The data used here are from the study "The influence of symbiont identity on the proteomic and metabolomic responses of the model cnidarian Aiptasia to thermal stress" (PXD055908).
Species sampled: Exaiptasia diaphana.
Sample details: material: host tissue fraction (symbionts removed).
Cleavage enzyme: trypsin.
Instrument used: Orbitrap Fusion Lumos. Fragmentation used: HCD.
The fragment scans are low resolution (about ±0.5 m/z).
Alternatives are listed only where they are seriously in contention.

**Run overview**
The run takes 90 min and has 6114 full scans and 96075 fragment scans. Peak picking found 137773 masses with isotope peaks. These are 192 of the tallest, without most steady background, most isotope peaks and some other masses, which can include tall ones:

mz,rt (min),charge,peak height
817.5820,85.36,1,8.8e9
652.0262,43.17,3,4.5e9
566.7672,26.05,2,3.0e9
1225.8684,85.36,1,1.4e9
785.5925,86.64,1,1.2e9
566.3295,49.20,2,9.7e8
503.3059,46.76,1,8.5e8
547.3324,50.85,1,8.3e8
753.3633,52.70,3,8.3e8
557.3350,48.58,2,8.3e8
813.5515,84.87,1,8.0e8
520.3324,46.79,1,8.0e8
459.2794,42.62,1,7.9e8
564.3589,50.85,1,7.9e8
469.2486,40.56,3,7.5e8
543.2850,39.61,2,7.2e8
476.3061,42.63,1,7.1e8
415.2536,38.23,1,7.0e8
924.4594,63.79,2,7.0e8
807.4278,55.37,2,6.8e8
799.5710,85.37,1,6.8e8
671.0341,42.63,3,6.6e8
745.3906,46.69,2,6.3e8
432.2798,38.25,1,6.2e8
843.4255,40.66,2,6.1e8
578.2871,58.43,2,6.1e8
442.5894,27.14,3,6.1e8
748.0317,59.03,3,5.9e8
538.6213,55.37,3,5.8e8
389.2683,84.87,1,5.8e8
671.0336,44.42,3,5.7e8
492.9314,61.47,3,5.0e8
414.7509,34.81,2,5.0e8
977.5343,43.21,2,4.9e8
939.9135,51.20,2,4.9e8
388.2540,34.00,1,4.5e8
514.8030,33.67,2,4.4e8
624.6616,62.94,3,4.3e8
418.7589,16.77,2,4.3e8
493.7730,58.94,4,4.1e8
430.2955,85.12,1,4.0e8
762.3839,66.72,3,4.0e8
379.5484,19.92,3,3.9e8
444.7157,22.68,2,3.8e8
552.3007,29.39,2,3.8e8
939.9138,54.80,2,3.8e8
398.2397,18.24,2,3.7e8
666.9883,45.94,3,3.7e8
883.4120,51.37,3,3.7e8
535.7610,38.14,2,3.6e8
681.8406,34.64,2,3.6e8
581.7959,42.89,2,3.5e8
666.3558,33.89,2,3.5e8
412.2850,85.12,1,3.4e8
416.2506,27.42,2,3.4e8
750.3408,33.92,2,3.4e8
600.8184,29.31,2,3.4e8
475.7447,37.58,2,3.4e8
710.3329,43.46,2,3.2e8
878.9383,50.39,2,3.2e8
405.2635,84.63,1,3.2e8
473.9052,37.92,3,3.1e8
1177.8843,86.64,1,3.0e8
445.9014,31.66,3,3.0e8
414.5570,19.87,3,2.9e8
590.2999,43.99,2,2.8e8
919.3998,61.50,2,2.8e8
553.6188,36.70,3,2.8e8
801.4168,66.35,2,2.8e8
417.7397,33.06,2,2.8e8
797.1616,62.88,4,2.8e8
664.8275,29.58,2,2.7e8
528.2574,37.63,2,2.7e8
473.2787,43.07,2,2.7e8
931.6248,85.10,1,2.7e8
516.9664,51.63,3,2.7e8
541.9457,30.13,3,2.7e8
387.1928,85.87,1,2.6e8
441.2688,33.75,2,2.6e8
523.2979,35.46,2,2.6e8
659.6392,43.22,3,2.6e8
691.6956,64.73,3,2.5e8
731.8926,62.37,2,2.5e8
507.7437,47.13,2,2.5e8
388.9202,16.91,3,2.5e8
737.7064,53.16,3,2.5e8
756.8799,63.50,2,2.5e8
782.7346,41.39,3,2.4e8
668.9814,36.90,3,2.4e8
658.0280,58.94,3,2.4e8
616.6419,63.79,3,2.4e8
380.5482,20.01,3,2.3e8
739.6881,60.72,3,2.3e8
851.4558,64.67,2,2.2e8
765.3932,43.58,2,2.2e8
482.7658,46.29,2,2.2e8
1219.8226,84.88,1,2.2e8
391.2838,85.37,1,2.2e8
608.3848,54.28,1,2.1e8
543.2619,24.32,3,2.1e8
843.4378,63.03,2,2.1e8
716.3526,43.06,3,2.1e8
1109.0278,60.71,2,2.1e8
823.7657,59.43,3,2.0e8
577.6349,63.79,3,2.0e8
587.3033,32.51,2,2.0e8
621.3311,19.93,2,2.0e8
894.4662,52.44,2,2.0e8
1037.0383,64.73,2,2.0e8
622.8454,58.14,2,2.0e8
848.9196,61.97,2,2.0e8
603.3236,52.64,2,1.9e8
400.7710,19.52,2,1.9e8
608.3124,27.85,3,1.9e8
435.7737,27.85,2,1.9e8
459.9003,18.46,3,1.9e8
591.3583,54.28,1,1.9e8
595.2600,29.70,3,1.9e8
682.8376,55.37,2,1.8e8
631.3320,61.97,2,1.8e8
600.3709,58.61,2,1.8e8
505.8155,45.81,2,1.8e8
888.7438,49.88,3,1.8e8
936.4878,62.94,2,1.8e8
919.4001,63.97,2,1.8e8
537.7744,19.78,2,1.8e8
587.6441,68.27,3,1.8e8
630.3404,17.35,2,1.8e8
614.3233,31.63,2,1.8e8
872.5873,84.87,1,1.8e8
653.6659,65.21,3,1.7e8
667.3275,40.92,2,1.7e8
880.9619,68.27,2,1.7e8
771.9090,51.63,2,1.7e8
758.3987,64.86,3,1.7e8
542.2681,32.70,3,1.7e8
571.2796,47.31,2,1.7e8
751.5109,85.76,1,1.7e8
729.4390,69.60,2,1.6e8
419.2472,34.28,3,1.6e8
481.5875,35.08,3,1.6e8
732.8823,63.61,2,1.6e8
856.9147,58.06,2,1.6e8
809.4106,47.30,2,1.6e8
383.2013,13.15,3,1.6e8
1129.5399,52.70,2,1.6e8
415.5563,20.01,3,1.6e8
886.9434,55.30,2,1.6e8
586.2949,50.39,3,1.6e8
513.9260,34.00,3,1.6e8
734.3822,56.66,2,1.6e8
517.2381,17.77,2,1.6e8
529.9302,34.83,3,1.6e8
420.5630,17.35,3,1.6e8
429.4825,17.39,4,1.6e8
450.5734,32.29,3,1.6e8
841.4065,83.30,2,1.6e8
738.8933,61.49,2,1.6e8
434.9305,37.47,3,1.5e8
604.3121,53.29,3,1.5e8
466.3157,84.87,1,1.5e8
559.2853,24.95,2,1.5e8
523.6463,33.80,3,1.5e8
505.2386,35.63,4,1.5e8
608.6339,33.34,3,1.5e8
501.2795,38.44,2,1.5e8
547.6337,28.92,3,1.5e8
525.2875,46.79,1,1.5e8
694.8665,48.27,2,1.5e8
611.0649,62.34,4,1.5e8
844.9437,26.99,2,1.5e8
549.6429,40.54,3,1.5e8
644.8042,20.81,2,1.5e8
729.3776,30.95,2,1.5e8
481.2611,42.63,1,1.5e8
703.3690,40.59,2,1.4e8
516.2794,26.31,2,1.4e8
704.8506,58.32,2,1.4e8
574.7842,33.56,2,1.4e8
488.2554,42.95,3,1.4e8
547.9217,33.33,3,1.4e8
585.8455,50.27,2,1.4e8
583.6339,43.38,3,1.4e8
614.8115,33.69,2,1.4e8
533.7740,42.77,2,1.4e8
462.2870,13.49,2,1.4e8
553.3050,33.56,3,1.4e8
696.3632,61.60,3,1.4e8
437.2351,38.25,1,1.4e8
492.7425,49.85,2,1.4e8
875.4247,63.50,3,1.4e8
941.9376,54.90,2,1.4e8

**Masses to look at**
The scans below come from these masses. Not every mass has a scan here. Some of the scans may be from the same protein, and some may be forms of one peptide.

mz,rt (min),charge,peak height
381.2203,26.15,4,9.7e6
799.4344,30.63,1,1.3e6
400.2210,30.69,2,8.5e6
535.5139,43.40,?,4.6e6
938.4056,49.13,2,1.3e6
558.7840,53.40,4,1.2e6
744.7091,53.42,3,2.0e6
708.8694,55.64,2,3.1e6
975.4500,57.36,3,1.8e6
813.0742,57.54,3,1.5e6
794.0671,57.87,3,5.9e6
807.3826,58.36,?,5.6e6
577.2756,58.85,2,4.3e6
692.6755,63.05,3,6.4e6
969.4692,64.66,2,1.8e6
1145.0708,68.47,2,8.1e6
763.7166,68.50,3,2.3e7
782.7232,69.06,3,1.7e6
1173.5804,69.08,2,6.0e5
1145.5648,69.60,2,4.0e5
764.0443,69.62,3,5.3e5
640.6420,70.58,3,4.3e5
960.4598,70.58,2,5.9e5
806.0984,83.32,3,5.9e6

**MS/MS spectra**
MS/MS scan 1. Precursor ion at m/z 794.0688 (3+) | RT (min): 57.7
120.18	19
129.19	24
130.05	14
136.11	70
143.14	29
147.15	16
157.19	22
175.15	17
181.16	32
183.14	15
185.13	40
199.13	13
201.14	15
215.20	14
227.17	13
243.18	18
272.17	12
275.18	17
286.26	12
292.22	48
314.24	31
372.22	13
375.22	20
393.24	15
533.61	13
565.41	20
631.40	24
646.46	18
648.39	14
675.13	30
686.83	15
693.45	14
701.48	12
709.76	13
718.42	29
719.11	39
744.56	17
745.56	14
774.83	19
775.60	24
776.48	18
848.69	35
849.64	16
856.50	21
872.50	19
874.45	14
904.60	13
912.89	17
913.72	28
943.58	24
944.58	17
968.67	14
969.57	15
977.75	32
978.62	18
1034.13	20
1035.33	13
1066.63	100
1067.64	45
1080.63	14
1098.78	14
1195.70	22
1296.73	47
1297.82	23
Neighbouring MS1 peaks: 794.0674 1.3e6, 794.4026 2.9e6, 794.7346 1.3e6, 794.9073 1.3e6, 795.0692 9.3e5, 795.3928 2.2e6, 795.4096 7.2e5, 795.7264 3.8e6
Best candidate: LAELEEFISGPNHAQIGQVGDR, almost certain, 99%
Marked peaks: 120.18 = imm. F; 157.19 = a2 or y1-18; 175.15 = y1; 185.13 = b2; 272.17 = y2-18; 286.26 = a3; 314.24 = b3; 631.40 = y6; 646.46 = y12^2+; 675.13 = y13^2+; 718.42 = y14^2+; 744.56 = y7; 774.83 = y15^2+; 848.69 = y16^2+; 872.50 = y8; 912.89 = y17^2+; 943.58 = y9; 944.58 = y9 M+1; 977.75 = y18^2+; 1034.13 = y19^2+; 1080.63 = y10; 1098.78 = y20^2+

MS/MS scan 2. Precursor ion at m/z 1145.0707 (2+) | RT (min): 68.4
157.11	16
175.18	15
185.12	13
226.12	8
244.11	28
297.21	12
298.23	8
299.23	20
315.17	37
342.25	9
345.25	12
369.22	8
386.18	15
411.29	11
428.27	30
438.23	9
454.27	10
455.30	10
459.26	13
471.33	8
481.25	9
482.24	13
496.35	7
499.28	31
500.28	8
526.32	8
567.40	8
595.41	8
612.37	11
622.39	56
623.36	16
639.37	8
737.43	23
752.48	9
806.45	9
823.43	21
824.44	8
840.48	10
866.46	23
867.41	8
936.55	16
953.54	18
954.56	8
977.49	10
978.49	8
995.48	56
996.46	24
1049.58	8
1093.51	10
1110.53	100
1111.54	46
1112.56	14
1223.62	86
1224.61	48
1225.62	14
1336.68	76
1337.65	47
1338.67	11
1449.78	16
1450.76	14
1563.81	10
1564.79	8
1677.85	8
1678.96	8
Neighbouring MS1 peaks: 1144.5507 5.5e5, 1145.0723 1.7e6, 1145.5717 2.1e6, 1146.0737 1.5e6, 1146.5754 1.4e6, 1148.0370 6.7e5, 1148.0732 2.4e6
Best candidate: AINEALNNLLIDEEDYNGLR, almost certain, 99%
Marked peaks: 157.11 = a2 or y1-18; 175.18 = y1; 185.12 = b2; 299.23 = b3; 345.25 = y3; 411.29 = b4-17; 428.27 = b4; 459.26 = y4; 471.33 = a5; 481.25 = b5-18; 482.24 = b5-17; 499.28 = b5; 500.28 = b5 M+1; 595.41 = b6-17; 612.37 = b6; 622.39 = y5; 623.36 = y5 M+1; 737.43 = y6; 823.43 = b8-17; 824.44 = b8-17 M+1; 840.48 = b8; 866.46 = y7; 867.41 = y7 M+1; 936.55 = b9-17; 953.54 = b9; 954.56 = b9 M+1; 977.49 = y8-18; 995.48 = y8; 996.46 = y8 M+1; 1049.58 = b10-17; 1093.51 = y9-17; 1110.53 = y9; 1111.54 = y9 M+1; 1223.62 = y10; 1224.61 = y10 M+1; 1336.68 = y11; 1337.65 = y11 M+1; 1449.78 = y12; 1450.76 = y12 M+1; 1563.81 = y13; 1564.79 = y13 M+1; 1677.85 = y14; 1678.96 = y14 M+1

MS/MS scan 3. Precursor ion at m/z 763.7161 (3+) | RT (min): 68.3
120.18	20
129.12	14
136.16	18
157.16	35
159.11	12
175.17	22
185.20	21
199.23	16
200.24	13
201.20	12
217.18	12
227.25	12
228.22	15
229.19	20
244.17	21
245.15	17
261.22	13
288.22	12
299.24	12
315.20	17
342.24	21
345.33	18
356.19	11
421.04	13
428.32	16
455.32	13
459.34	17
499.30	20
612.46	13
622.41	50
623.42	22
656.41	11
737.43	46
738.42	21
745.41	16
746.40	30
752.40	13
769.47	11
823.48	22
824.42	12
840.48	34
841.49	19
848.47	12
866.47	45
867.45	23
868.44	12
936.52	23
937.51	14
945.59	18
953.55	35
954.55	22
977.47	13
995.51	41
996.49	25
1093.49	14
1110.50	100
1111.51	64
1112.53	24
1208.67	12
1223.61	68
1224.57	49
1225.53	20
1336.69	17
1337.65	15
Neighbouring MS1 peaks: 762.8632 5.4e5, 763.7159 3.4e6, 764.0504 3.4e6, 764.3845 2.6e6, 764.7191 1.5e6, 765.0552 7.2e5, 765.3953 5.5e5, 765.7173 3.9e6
Same neutral mass as scan 2, at another charge and at about the same time. The peaks in common include scan 2's y4, y5, y6, y7, y8, y9, y10 and y11.
Best candidate: AINEALNNLLIDEEDYNGLR, almost certain, 99%
Marked peaks: 136.16 = imm. Y; 157.16 = a2 or y1-18; 175.17 = y1; 185.20 = b2; 288.22 = y2; 299.24 = b3; 345.33 = y3; 428.32 = b4; 459.34 = y4; 499.30 = b5; 612.46 = y10^2+ or b6; 622.41 = y5; 623.42 = y5 M+1; 737.43 = y6; 738.42 = y6 M+1; 823.48 = b8-17; 824.42 = b8-17 M+1; 840.48 = b8; 841.49 = b8 M+1; 848.47 = y7-18; 866.47 = y7; 867.45 = y7 M+1; 936.52 = b9-17; 937.51 = b9-17 M+1; 953.55 = b9; 954.55 = b9 M+1; 977.47 = y8-18; 995.51 = y8; 996.49 = y8 M+1; 1093.49 = y9-17; 1110.50 = y9; 1111.51 = y9 M+1; 1223.61 = y10; 1224.57 = y10 M+1; 1336.69 = y11; 1337.65 = y11 M+1

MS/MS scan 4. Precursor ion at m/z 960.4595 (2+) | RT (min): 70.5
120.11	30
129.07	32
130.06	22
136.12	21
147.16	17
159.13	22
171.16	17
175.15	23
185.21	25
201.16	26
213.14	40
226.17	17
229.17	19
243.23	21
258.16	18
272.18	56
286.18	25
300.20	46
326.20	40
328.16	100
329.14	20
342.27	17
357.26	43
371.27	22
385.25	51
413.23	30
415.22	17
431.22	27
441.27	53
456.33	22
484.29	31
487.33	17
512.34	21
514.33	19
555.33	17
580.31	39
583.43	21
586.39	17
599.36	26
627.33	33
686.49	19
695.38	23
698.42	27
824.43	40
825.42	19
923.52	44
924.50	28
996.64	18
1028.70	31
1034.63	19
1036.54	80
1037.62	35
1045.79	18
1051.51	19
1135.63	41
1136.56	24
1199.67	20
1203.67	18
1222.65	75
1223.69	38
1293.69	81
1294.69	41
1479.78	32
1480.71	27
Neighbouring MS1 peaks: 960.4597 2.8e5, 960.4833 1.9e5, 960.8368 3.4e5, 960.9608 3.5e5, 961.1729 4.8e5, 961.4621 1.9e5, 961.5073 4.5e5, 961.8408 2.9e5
Best candidate: DPDLWASVLVEDNQYR, almost certain, 99%
Marked peaks: 136.12 = imm. Y; 159.13 = imm. W; 175.15 = y1; 185.21 = a2; 213.14 = b2; 300.20 = a3; 328.16 = b3; 413.23 = a4; 441.27 = b4; 580.31 = y4; 599.36 = a5; 627.33 = b5; 695.38 = y5; 698.42 = b6; 824.43 = y6; 825.42 = y6 M+1; 923.52 = y7; 924.50 = y7 M+1; 1036.54 = y8; 1037.62 = y8 M+1; 1135.63 = y9; 1136.56 = y9 M+1; 1222.65 = y10; 1223.69 = y10 M+1; 1293.69 = y11; 1294.69 = y11 M+1; 1479.78 = y12; 1480.71 = y12 M+1

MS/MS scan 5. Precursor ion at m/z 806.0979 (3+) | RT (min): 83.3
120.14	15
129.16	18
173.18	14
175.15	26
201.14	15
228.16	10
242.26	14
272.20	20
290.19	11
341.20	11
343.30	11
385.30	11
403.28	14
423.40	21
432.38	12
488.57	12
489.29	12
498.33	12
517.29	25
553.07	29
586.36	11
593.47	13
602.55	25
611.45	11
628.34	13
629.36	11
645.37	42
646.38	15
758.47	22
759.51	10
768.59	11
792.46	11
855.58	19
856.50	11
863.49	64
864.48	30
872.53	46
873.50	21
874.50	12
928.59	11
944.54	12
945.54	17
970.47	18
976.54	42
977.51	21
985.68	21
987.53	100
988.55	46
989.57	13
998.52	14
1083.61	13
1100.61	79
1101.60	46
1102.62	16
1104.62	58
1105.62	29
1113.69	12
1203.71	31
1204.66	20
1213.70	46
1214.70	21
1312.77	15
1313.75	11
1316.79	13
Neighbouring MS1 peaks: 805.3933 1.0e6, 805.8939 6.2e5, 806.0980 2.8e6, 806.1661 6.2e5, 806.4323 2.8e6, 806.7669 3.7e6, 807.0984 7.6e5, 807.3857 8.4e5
Best candidate: KFDVNTSAIQVLIDNIQNLDR, almost certain, 99%
Marked peaks: 120.14 = imm. F; 175.15 = y1; 272.20 = y2-18; 290.19 = y2; 385.30 = y3-18; 403.28 = y3; 432.38 = b8^2+; 517.29 = y4; 553.07 = b10^2+; 586.36 = b5-18; 593.47 = b11-18^2+; 602.55 = b11^2+; 628.34 = y5-17; 645.37 = y5; 646.38 = y5 M+1; 758.47 = y6; 759.51 = y6 M+1; 768.59 = y13-18^2+; 792.46 = b7; 863.49 = b8; 864.48 = b8 M+1; 872.53 = y7; 873.50 = y7 M+1; 970.47 = y8-17; 976.54 = b9; 977.51 = b9 M+1; 987.53 = y8; 988.55 = y8 M+1; 1083.61 = y9-17; 1100.61 = y9; 1101.60 = y9 M+1; 1104.62 = b10; 1105.62 = b10 M+1; 1203.71 = b11; 1204.66 = b11 M+1; 1213.70 = y10; 1214.70 = y10 M+1; 1312.77 = y11; 1313.75 = y11 M+1; 1316.79 = b12

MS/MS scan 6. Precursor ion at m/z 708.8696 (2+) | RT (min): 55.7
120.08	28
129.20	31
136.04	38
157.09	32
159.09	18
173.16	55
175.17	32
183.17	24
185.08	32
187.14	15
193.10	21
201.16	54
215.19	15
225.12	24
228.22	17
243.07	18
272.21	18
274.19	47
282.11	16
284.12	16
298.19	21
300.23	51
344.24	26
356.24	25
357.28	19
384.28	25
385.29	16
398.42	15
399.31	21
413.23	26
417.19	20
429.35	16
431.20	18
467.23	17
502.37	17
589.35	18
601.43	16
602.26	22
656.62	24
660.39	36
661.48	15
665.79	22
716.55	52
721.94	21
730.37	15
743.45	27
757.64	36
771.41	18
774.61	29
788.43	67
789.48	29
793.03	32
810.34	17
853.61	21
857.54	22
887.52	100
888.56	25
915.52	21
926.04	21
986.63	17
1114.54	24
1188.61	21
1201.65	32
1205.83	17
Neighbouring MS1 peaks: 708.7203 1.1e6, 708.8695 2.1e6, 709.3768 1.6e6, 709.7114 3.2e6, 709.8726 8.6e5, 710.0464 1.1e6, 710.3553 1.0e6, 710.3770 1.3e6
Best candidate: IDDSVVQAISDVR, almost certain, 99%
Marked peaks: 157.09 = y1-18; 175.17 = y1; 201.16 = a2; 274.19 = y2; 344.24 = b3; 413.23 = b4-18; 431.20 = b4; 502.37 = a5; 589.35 = y5; 660.39 = y6; 661.48 = y6 M+1; 771.41 = y7-17; 788.43 = y7; 789.48 = y7 M+1; 810.34 = b8-18; 887.52 = y8; 888.56 = y8 M+1; 986.63 = y9; 1188.61 = y11

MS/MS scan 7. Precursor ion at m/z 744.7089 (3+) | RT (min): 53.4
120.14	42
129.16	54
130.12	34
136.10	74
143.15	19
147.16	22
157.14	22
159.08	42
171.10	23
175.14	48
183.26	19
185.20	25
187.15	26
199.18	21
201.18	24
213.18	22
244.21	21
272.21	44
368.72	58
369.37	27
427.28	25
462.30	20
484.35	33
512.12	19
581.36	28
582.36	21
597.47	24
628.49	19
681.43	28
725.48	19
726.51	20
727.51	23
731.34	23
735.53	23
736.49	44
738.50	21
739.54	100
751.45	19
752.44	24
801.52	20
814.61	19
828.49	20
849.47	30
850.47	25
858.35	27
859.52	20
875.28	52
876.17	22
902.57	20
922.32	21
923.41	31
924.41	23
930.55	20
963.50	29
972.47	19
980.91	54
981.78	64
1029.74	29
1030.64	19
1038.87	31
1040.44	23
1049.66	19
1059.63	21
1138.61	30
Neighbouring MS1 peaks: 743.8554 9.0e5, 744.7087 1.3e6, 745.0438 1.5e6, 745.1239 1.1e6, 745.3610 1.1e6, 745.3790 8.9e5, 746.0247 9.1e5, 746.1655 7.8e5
Best candidate: RDPDLWASVLVEDNQYRR, almost certain, 99%
Marked peaks: 129.16 = a1; 136.10 = imm. Y; 159.08 = imm. W; 175.14 = y1; 185.20 = b3^2+; 244.21 = a2; 272.21 = b2; 368.72 = y5^2+; 369.37 = b3; 484.35 = b4; 597.47 = b5; 725.48 = y12^2+; 736.49 = y5; 875.28 = y14^2+; 963.50 = y7-17; 980.91 = y16^2+; 1029.74 = b17^2+ or y17-18^2+; 1038.87 = y17^2+; 1040.44 = b9

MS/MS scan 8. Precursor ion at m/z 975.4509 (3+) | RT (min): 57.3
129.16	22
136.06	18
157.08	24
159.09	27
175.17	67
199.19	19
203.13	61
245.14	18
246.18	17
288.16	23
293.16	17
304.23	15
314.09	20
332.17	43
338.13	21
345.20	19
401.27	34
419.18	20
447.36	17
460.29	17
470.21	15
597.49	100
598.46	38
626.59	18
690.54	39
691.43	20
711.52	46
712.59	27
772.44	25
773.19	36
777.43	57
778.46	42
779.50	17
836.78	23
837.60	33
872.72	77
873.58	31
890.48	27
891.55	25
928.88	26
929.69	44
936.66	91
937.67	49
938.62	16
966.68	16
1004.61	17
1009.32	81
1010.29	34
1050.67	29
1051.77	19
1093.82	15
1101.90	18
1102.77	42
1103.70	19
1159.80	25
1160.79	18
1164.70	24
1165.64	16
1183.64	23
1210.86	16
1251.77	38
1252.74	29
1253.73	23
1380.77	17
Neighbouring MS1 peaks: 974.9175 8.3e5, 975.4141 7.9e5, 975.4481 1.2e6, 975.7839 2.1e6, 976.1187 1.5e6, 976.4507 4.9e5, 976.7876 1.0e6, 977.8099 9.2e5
Best candidate: SDESSTDWC[Carbamidomethyl]LAEYESNNPKNPVILR, almost certain, 99%
Marked peaks: 136.06 = imm. Y; 157.08 = y1-18; 159.09 = imm. W; 175.17 = y1; 203.13 = b2; 288.16 = y2; 304.23 = a3 or b6^2+; 314.09 = b3-18; 332.17 = b3; 401.27 = y3; 419.18 = b4; 597.49 = y5; 598.46 = y5 M+1; 626.59 = y11^2+; 711.52 = y6; 712.59 = y6 M+1; 772.44 = y13^2+; 872.72 = y15^2+; 928.88 = b16-18^2+ or y16^2+; 936.66 = y8; 937.67 = y8 M+1; 1009.32 = y17^2+; 1050.67 = y9; 1051.77 = y9 M+1; 1159.80 = y19^2+; 1164.70 = y10; 1165.64 = y10 M+1; 1251.77 = y11; 1252.74 = y11 M+1; 1380.77 = y12

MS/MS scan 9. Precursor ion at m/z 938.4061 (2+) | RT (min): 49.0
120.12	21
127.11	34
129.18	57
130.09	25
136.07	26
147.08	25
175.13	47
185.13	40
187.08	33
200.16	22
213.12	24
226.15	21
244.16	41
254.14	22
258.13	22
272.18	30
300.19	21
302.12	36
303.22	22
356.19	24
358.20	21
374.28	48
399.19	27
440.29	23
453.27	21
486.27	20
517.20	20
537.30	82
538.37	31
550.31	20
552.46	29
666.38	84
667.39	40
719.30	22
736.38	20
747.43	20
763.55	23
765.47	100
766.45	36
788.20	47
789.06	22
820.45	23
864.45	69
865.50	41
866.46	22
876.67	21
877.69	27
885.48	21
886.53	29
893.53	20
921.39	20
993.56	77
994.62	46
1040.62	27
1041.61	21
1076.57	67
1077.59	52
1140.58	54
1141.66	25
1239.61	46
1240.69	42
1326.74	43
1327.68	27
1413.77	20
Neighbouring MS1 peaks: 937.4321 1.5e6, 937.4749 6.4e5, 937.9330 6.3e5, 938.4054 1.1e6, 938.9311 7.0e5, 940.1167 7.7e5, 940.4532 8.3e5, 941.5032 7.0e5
Best candidate: ADDPSSYM[Oxidation]EVVEYAQR, almost certain, 99%
Marked peaks: 136.07 = imm. Y; 175.13 = y1; 187.08 = b2; 302.12 = b3; 303.22 = y2; 356.19 = y3-18; 374.28 = y3; 399.19 = b4; 486.27 = b5; 537.30 = y4; 538.37 = y4 M+1; 666.38 = y5; 667.39 = y5 M+1; 719.30 = b7-17; 736.38 = b7; 747.43 = y6-18; 765.47 = y6; 766.45 = y6 M+1; 788.20 = y13^2+; 864.45 = y7; 865.50 = y7 M+1; 993.56 = y8; 994.62 = y8 M+1; 1140.58 = y9; 1141.66 = y9 M+1

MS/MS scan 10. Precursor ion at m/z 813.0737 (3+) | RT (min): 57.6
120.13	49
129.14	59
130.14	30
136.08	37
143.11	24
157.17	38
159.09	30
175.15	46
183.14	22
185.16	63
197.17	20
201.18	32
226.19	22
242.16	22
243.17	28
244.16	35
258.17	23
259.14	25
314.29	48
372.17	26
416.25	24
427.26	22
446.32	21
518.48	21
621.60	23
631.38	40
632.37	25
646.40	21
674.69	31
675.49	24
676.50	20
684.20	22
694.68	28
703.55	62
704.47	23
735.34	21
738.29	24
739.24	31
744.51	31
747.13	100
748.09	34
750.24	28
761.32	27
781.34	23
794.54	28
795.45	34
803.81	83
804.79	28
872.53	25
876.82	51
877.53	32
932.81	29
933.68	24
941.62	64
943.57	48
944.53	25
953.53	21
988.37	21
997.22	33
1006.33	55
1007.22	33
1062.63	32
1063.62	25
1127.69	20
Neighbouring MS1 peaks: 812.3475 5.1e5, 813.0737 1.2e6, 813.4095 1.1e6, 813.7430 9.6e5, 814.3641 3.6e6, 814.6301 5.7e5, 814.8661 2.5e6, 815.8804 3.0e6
Relative to scan 1, this peptide measures about 57.01 Da heavier. Recurring here: that scan's b2, b3, y1, y6, y7, y8 and y9. Moved by the same mass, divided by the ion's charge: that scan's y12^2+ to 674.69, y13^2+ to 703.55, y14^2+ to 747.13, y15^2+ to 803.81, y16^2+ to 876.82.
Best candidate: LAELEEFISGPNH[Carbamidomethyl]AQIGQVGDR, more likely than not, 65%; other, less likely, 35%
Marked peaks: 120.13 = imm. F; 157.17 = a2 or y1-18; 175.15 = y1; 185.16 = b2; 314.29 = b3; 427.26 = b4; 446.32 = y4; 631.38 = y6; 674.69 = y12^2+; 703.55 = y13^2+; 744.51 = y7; 747.13 = y14^2+; 794.54 = y15-18^2+; 803.81 = y15^2+; 872.53 = y8; 876.82 = y16^2+; 932.81 = b17^2+ or y17-18^2+; 941.62 = y17^2+; 943.57 = y9; 944.53 = y9 M+1; 1006.33 = y18^2+; 1062.63 = y19^2+

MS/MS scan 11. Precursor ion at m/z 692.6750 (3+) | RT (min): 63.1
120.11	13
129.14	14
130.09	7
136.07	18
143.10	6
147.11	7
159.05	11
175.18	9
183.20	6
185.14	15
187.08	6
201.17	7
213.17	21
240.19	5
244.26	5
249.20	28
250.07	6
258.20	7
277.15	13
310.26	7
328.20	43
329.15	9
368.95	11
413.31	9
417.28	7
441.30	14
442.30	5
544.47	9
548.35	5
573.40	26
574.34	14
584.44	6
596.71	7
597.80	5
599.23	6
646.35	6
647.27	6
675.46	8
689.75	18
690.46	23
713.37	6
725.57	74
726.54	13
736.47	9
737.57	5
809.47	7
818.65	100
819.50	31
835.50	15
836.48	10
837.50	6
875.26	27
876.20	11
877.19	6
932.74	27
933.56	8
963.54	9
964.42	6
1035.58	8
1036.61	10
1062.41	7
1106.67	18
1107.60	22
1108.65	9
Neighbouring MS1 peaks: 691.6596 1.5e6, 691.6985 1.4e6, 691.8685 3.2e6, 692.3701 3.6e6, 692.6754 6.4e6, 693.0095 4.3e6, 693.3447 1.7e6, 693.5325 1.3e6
Against scan 4, this peptide measures about 156.10 Da heavier. The peaks in common include scan 4's b2, b3, b4 and y1. Shifted by that mass: scan 4's y4 to 736.47 (y5 here).
Best candidate: DPDLWASVLVEDNQYRR, almost certain, 99%
Marked peaks: 136.07 = imm. Y; 159.05 = imm. W; 175.18 = y1; 185.14 = a2; 213.17 = b2; 310.26 = b3-18; 328.20 = b3; 368.95 = y5^2+; 413.31 = a4; 441.30 = b4; 442.30 = b4 M+1; 646.35 = y10^2+; 689.75 = y11^2+; 725.57 = y12^2+; 736.47 = y5; 737.57 = y5 M+1; 809.47 = y13-18^2+; 818.65 = y13^2+; 875.26 = y14^2+; 932.74 = y15^2+; 963.54 = y7-17; 964.42 = y7-17 M+1

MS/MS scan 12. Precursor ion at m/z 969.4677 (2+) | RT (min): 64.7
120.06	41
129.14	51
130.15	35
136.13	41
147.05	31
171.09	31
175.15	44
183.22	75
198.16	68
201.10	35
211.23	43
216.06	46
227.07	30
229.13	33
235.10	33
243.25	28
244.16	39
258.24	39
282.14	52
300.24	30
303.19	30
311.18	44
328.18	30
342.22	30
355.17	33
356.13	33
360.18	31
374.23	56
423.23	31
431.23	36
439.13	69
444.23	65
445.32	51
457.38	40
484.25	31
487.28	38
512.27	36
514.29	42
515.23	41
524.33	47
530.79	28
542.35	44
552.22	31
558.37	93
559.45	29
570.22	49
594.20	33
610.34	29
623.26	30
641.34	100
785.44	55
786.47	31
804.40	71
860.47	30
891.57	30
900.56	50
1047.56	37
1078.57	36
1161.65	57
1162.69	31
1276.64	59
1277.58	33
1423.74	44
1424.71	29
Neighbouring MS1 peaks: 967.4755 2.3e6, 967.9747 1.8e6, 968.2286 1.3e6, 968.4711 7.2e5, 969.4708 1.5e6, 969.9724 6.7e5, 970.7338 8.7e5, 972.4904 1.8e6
Best candidate: [Carbamidomethyl]-ASIDAFDNFDNIALAQR, highly likely, 85%; other, less likely, 15%
Marked peaks: 120.06 = imm. F; 129.14 = b1; 175.15 = y1; 198.16 = b2-18; 216.06 = b2; 303.19 = y2; 311.18 = b3-18; 374.23 = y3; 444.23 = b4; 487.28 = y4; 524.33 = y9^2+; 558.37 = y5; 559.45 = y5 M+1; 785.44 = y7; 786.47 = y7 M+1; 891.57 = b8; 900.56 = y8; 1047.56 = y9; 1161.65 = y10; 1162.69 = y10 M+1; 1276.64 = y11; 1277.58 = y11 M+1; 1423.74 = y12; 1424.71 = y12 M+1

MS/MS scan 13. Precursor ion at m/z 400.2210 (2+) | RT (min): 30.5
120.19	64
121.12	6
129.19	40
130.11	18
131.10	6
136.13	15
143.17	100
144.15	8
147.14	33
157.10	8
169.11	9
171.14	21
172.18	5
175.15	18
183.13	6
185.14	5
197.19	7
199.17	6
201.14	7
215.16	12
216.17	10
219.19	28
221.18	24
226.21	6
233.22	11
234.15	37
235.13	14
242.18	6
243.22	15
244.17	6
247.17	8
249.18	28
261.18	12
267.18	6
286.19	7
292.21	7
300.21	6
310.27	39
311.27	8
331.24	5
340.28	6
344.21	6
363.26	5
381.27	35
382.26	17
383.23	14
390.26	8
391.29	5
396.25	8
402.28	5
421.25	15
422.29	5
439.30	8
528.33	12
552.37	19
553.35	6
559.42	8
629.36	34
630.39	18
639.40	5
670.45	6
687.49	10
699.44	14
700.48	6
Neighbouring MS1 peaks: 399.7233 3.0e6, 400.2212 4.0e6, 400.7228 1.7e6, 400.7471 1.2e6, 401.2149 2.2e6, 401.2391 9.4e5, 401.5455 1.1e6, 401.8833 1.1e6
Best candidate: AVTFFSK, highly likely, 85%; other, less likely, 15%
Marked peaks: 120.19 = imm. F; 129.19 = y1-18; 143.17 = a2; 147.14 = y1; 171.14 = b2; 234.15 = y2; 363.26 = y3-18; 381.27 = y3; 528.33 = y4; 629.36 = y5; 630.39 = y5 M+1

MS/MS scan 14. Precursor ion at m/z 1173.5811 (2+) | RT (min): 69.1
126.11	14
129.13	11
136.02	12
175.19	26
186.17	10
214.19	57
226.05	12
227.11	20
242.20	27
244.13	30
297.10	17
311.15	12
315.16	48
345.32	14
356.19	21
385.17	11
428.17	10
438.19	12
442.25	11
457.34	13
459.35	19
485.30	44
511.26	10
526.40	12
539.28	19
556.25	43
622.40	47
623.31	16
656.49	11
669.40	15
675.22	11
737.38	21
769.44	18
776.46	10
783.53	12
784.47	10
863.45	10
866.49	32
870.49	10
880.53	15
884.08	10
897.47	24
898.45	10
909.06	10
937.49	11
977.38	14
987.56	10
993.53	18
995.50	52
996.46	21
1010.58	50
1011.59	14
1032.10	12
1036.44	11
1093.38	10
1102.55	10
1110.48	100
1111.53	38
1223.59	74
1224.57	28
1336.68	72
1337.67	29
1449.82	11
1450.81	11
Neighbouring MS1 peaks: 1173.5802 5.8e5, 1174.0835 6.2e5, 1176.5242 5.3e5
Against scan 2, the neutral mass is about 57.02 Da heavier. Shared peaks include that scan's y5, y6, y7, y8, y9, y10, y11 and y12. Moved by the same mass: that scan's b2 to 242.20, b3 to 356.19, b4 to 485.30, b5 to 556.25, b6 to 669.40.
Best candidate: [Carbamidomethyl]-AINEALNNLLIDEEDYNGLR, highly likely, 85%; other, less likely, 15%
Marked peaks: 129.13 = b1; 136.02 = imm. Y; 175.19 = y1; 214.19 = a2; 242.20 = b2; 345.32 = y3; 356.19 = b3; 442.25 = y4-17; 457.34 = a4; 459.35 = y4; 485.30 = b4; 539.28 = b5-17; 556.25 = b5; 622.40 = y5; 623.31 = y5 M+1; 669.40 = b6; 737.38 = y6; 783.53 = b7; 866.49 = y7; 880.53 = b8-17; 897.47 = b8; 898.45 = b8 M+1; 993.53 = b9-17; 995.50 = y8; 996.46 = y8 M+1; 1010.58 = b9; 1011.59 = b9 M+1; 1110.48 = y9; 1111.53 = y9 M+1; 1223.59 = y10; 1224.57 = y10 M+1; 1336.68 = y11; 1337.67 = y11 M+1; 1449.82 = y12; 1450.81 = y12 M+1

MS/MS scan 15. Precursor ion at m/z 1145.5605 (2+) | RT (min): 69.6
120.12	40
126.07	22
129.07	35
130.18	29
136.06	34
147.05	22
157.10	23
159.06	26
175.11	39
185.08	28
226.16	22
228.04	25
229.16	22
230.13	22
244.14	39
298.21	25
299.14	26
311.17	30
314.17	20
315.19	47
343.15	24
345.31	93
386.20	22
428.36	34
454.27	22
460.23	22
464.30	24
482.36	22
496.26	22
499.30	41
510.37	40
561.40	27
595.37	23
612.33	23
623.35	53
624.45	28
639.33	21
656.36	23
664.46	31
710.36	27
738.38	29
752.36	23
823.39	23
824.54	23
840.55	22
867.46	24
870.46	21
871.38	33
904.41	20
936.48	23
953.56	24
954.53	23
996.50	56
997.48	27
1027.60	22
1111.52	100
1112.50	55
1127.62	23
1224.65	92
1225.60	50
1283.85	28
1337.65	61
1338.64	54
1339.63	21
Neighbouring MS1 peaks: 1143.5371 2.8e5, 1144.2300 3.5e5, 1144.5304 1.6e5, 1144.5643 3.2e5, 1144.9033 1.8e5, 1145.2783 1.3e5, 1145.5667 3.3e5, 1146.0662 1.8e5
Relative to scan 2, this peptide measures about 0.98 Da heavier. The peaks in common include scan 2's b3, b4, b5, b6, b8, b9, y1 and y3.
Best candidate: AINEALNNLLIDEEDYN[Deamidated]GLR, almost certain, 99%
Marked peaks: 136.06 = imm. Y; 157.10 = y1-18 or a2; 175.11 = y1; 185.08 = b2; 299.14 = b3; 345.31 = y3; 428.36 = b4; 460.23 = y4; 482.36 = b5-17; 499.30 = b5; 595.37 = b6-17; 612.33 = b6; 623.35 = y5; 624.45 = y5 M+1; 738.38 = y6; 823.39 = b8-17; 840.55 = b8; 867.46 = y7; 936.48 = b9-17; 953.56 = b9; 996.50 = y8; 997.48 = y8 M+1; 1111.52 = y9; 1112.50 = y9 M+1; 1224.65 = y10; 1225.60 = y10 M+1; 1337.65 = y11; 1338.64 = y11 M+1

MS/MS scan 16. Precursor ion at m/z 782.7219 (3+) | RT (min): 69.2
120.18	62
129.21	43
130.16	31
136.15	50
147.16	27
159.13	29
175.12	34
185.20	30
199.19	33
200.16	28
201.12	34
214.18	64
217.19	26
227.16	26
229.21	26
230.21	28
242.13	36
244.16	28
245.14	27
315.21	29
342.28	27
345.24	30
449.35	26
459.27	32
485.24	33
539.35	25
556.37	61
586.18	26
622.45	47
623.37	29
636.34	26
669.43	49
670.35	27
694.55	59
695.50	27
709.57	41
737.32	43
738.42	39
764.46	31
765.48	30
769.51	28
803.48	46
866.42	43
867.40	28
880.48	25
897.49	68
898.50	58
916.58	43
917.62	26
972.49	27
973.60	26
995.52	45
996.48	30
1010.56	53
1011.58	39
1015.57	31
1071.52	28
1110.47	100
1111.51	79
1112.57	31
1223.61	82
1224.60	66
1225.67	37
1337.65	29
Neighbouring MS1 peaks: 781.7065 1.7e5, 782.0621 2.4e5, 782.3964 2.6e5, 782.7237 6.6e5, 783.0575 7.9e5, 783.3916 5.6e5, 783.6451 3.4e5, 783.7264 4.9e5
Same neutral mass as scan 14, at another charge and at about the same time. Recurring here: scan 14's y3, y4, y5, y6, y7, y8, y9 and y10.
Best candidate: [Carbamidomethyl]-AINEALNNLLIDEEDYNGLR, about even, 60%; AINE[Carbamidomethyl]ALNNLLIDEEDYNGLR, less likely, 10%; other, less likely, 30%
Marked peaks for the leading candidate: 129.21 = b1; 136.15 = imm. Y; 175.12 = y1; 214.18 = a2; 230.21 = y4^2+; 242.13 = b2; 345.24 = y3; 449.35 = b8^2+; 459.27 = y4; 485.24 = b4; 539.35 = b5-17; 556.37 = b5; 622.45 = y5; 669.43 = b6; 670.35 = b6 M+1; 737.32 = y6; 866.42 = y7; 867.40 = y7 M+1; 880.48 = b8-17; 897.49 = b8; 995.52 = y8; 996.48 = y8 M+1; 1010.56 = b9; 1011.58 = b9 M+1; 1110.47 = y9; 1111.51 = y9 M+1; 1223.61 = y10; 1224.60 = y10 M+1

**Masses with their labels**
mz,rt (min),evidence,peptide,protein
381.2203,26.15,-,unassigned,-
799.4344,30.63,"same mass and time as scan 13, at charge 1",AVTFFSK,Clathrin heavy chain (A0A913Y4L1)
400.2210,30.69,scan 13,AVTFFSK,Clathrin heavy chain (A0A913Y4L1)
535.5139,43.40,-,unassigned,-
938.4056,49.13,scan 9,ADDPSSYM[Oxidation]EVVEYAQR,Clathrin heavy chain (A0A913Y4L1)
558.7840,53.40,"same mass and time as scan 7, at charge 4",RDPDLWASVLVEDNQYRR,Clathrin heavy chain (A0A913Y4L1)
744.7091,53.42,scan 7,RDPDLWASVLVEDNQYRR,Clathrin heavy chain (A0A913Y4L1)
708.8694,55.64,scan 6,IDDSVVQAISDVR,Coactosin-like protein (A0A913XYB4)
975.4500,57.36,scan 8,SDESSTDWC[Carbamidomethyl]LAEYESNNPKNPVILR,Coactosin-like protein (A0A913XYB4)
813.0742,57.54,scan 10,LAELEEFISGPNH[Carbamidomethyl]AQIGQVGDR (uncertain),"Clathrin heavy chain (A0A913Y4L1), if the peptide is right"
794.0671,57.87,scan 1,LAELEEFISGPNHAQIGQVGDR,Clathrin heavy chain (A0A913Y4L1)
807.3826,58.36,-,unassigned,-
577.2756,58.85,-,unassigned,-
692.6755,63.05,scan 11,DPDLWASVLVEDNQYRR,Clathrin heavy chain (A0A913Y4L1)
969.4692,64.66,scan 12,[Carbamidomethyl]-ASIDAFDNFDNIALAQR,Clathrin heavy chain (A0A913Y4L1)
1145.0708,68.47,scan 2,AINEALNNLLIDEEDYNGLR,Clathrin heavy chain (A0A913Y4L1)
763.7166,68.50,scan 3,AINEALNNLLIDEEDYNGLR,Clathrin heavy chain (A0A913Y4L1)
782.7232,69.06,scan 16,[Carbamidomethyl]-AINEALNNLLIDEEDYNGLR (uncertain),"Clathrin heavy chain (A0A913Y4L1), if the peptide is right"
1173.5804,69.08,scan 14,[Carbamidomethyl]-AINEALNNLLIDEEDYNGLR,Clathrin heavy chain (A0A913Y4L1)
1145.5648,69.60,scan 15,AINEALNNLLIDEEDYN[Deamidated]GLR,Clathrin heavy chain (A0A913Y4L1)
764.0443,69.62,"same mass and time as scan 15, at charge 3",AINEALNNLLIDEEDYN[Deamidated]GLR,Clathrin heavy chain (A0A913Y4L1)
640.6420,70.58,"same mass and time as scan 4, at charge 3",DPDLWASVLVEDNQYR,Clathrin heavy chain (A0A913Y4L1)
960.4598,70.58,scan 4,DPDLWASVLVEDNQYR,Clathrin heavy chain (A0A913Y4L1)
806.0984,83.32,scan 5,KFDVNTSAIQVLIDNIQNLDR,Clathrin heavy chain (A0A913Y4L1)

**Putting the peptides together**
- Scans 1, 2, 3, 4, 5, 7, 9, 11, 12, 13, 14 and 15: 9 peptides of Clathrin heavy chain (A0A913Y4L1). These scans cover residues 952-969, 1075-1095, 1132-1147, 1184-1205, 1436-1442 and 1463-1499 of its 1674 residues. Scans 10 and 16 may belong here too.
- Scans 6 and 8: 2 peptides of Coactosin-like protein (A0A913XYB4). These scans cover residues 186-223 of its 331 residues.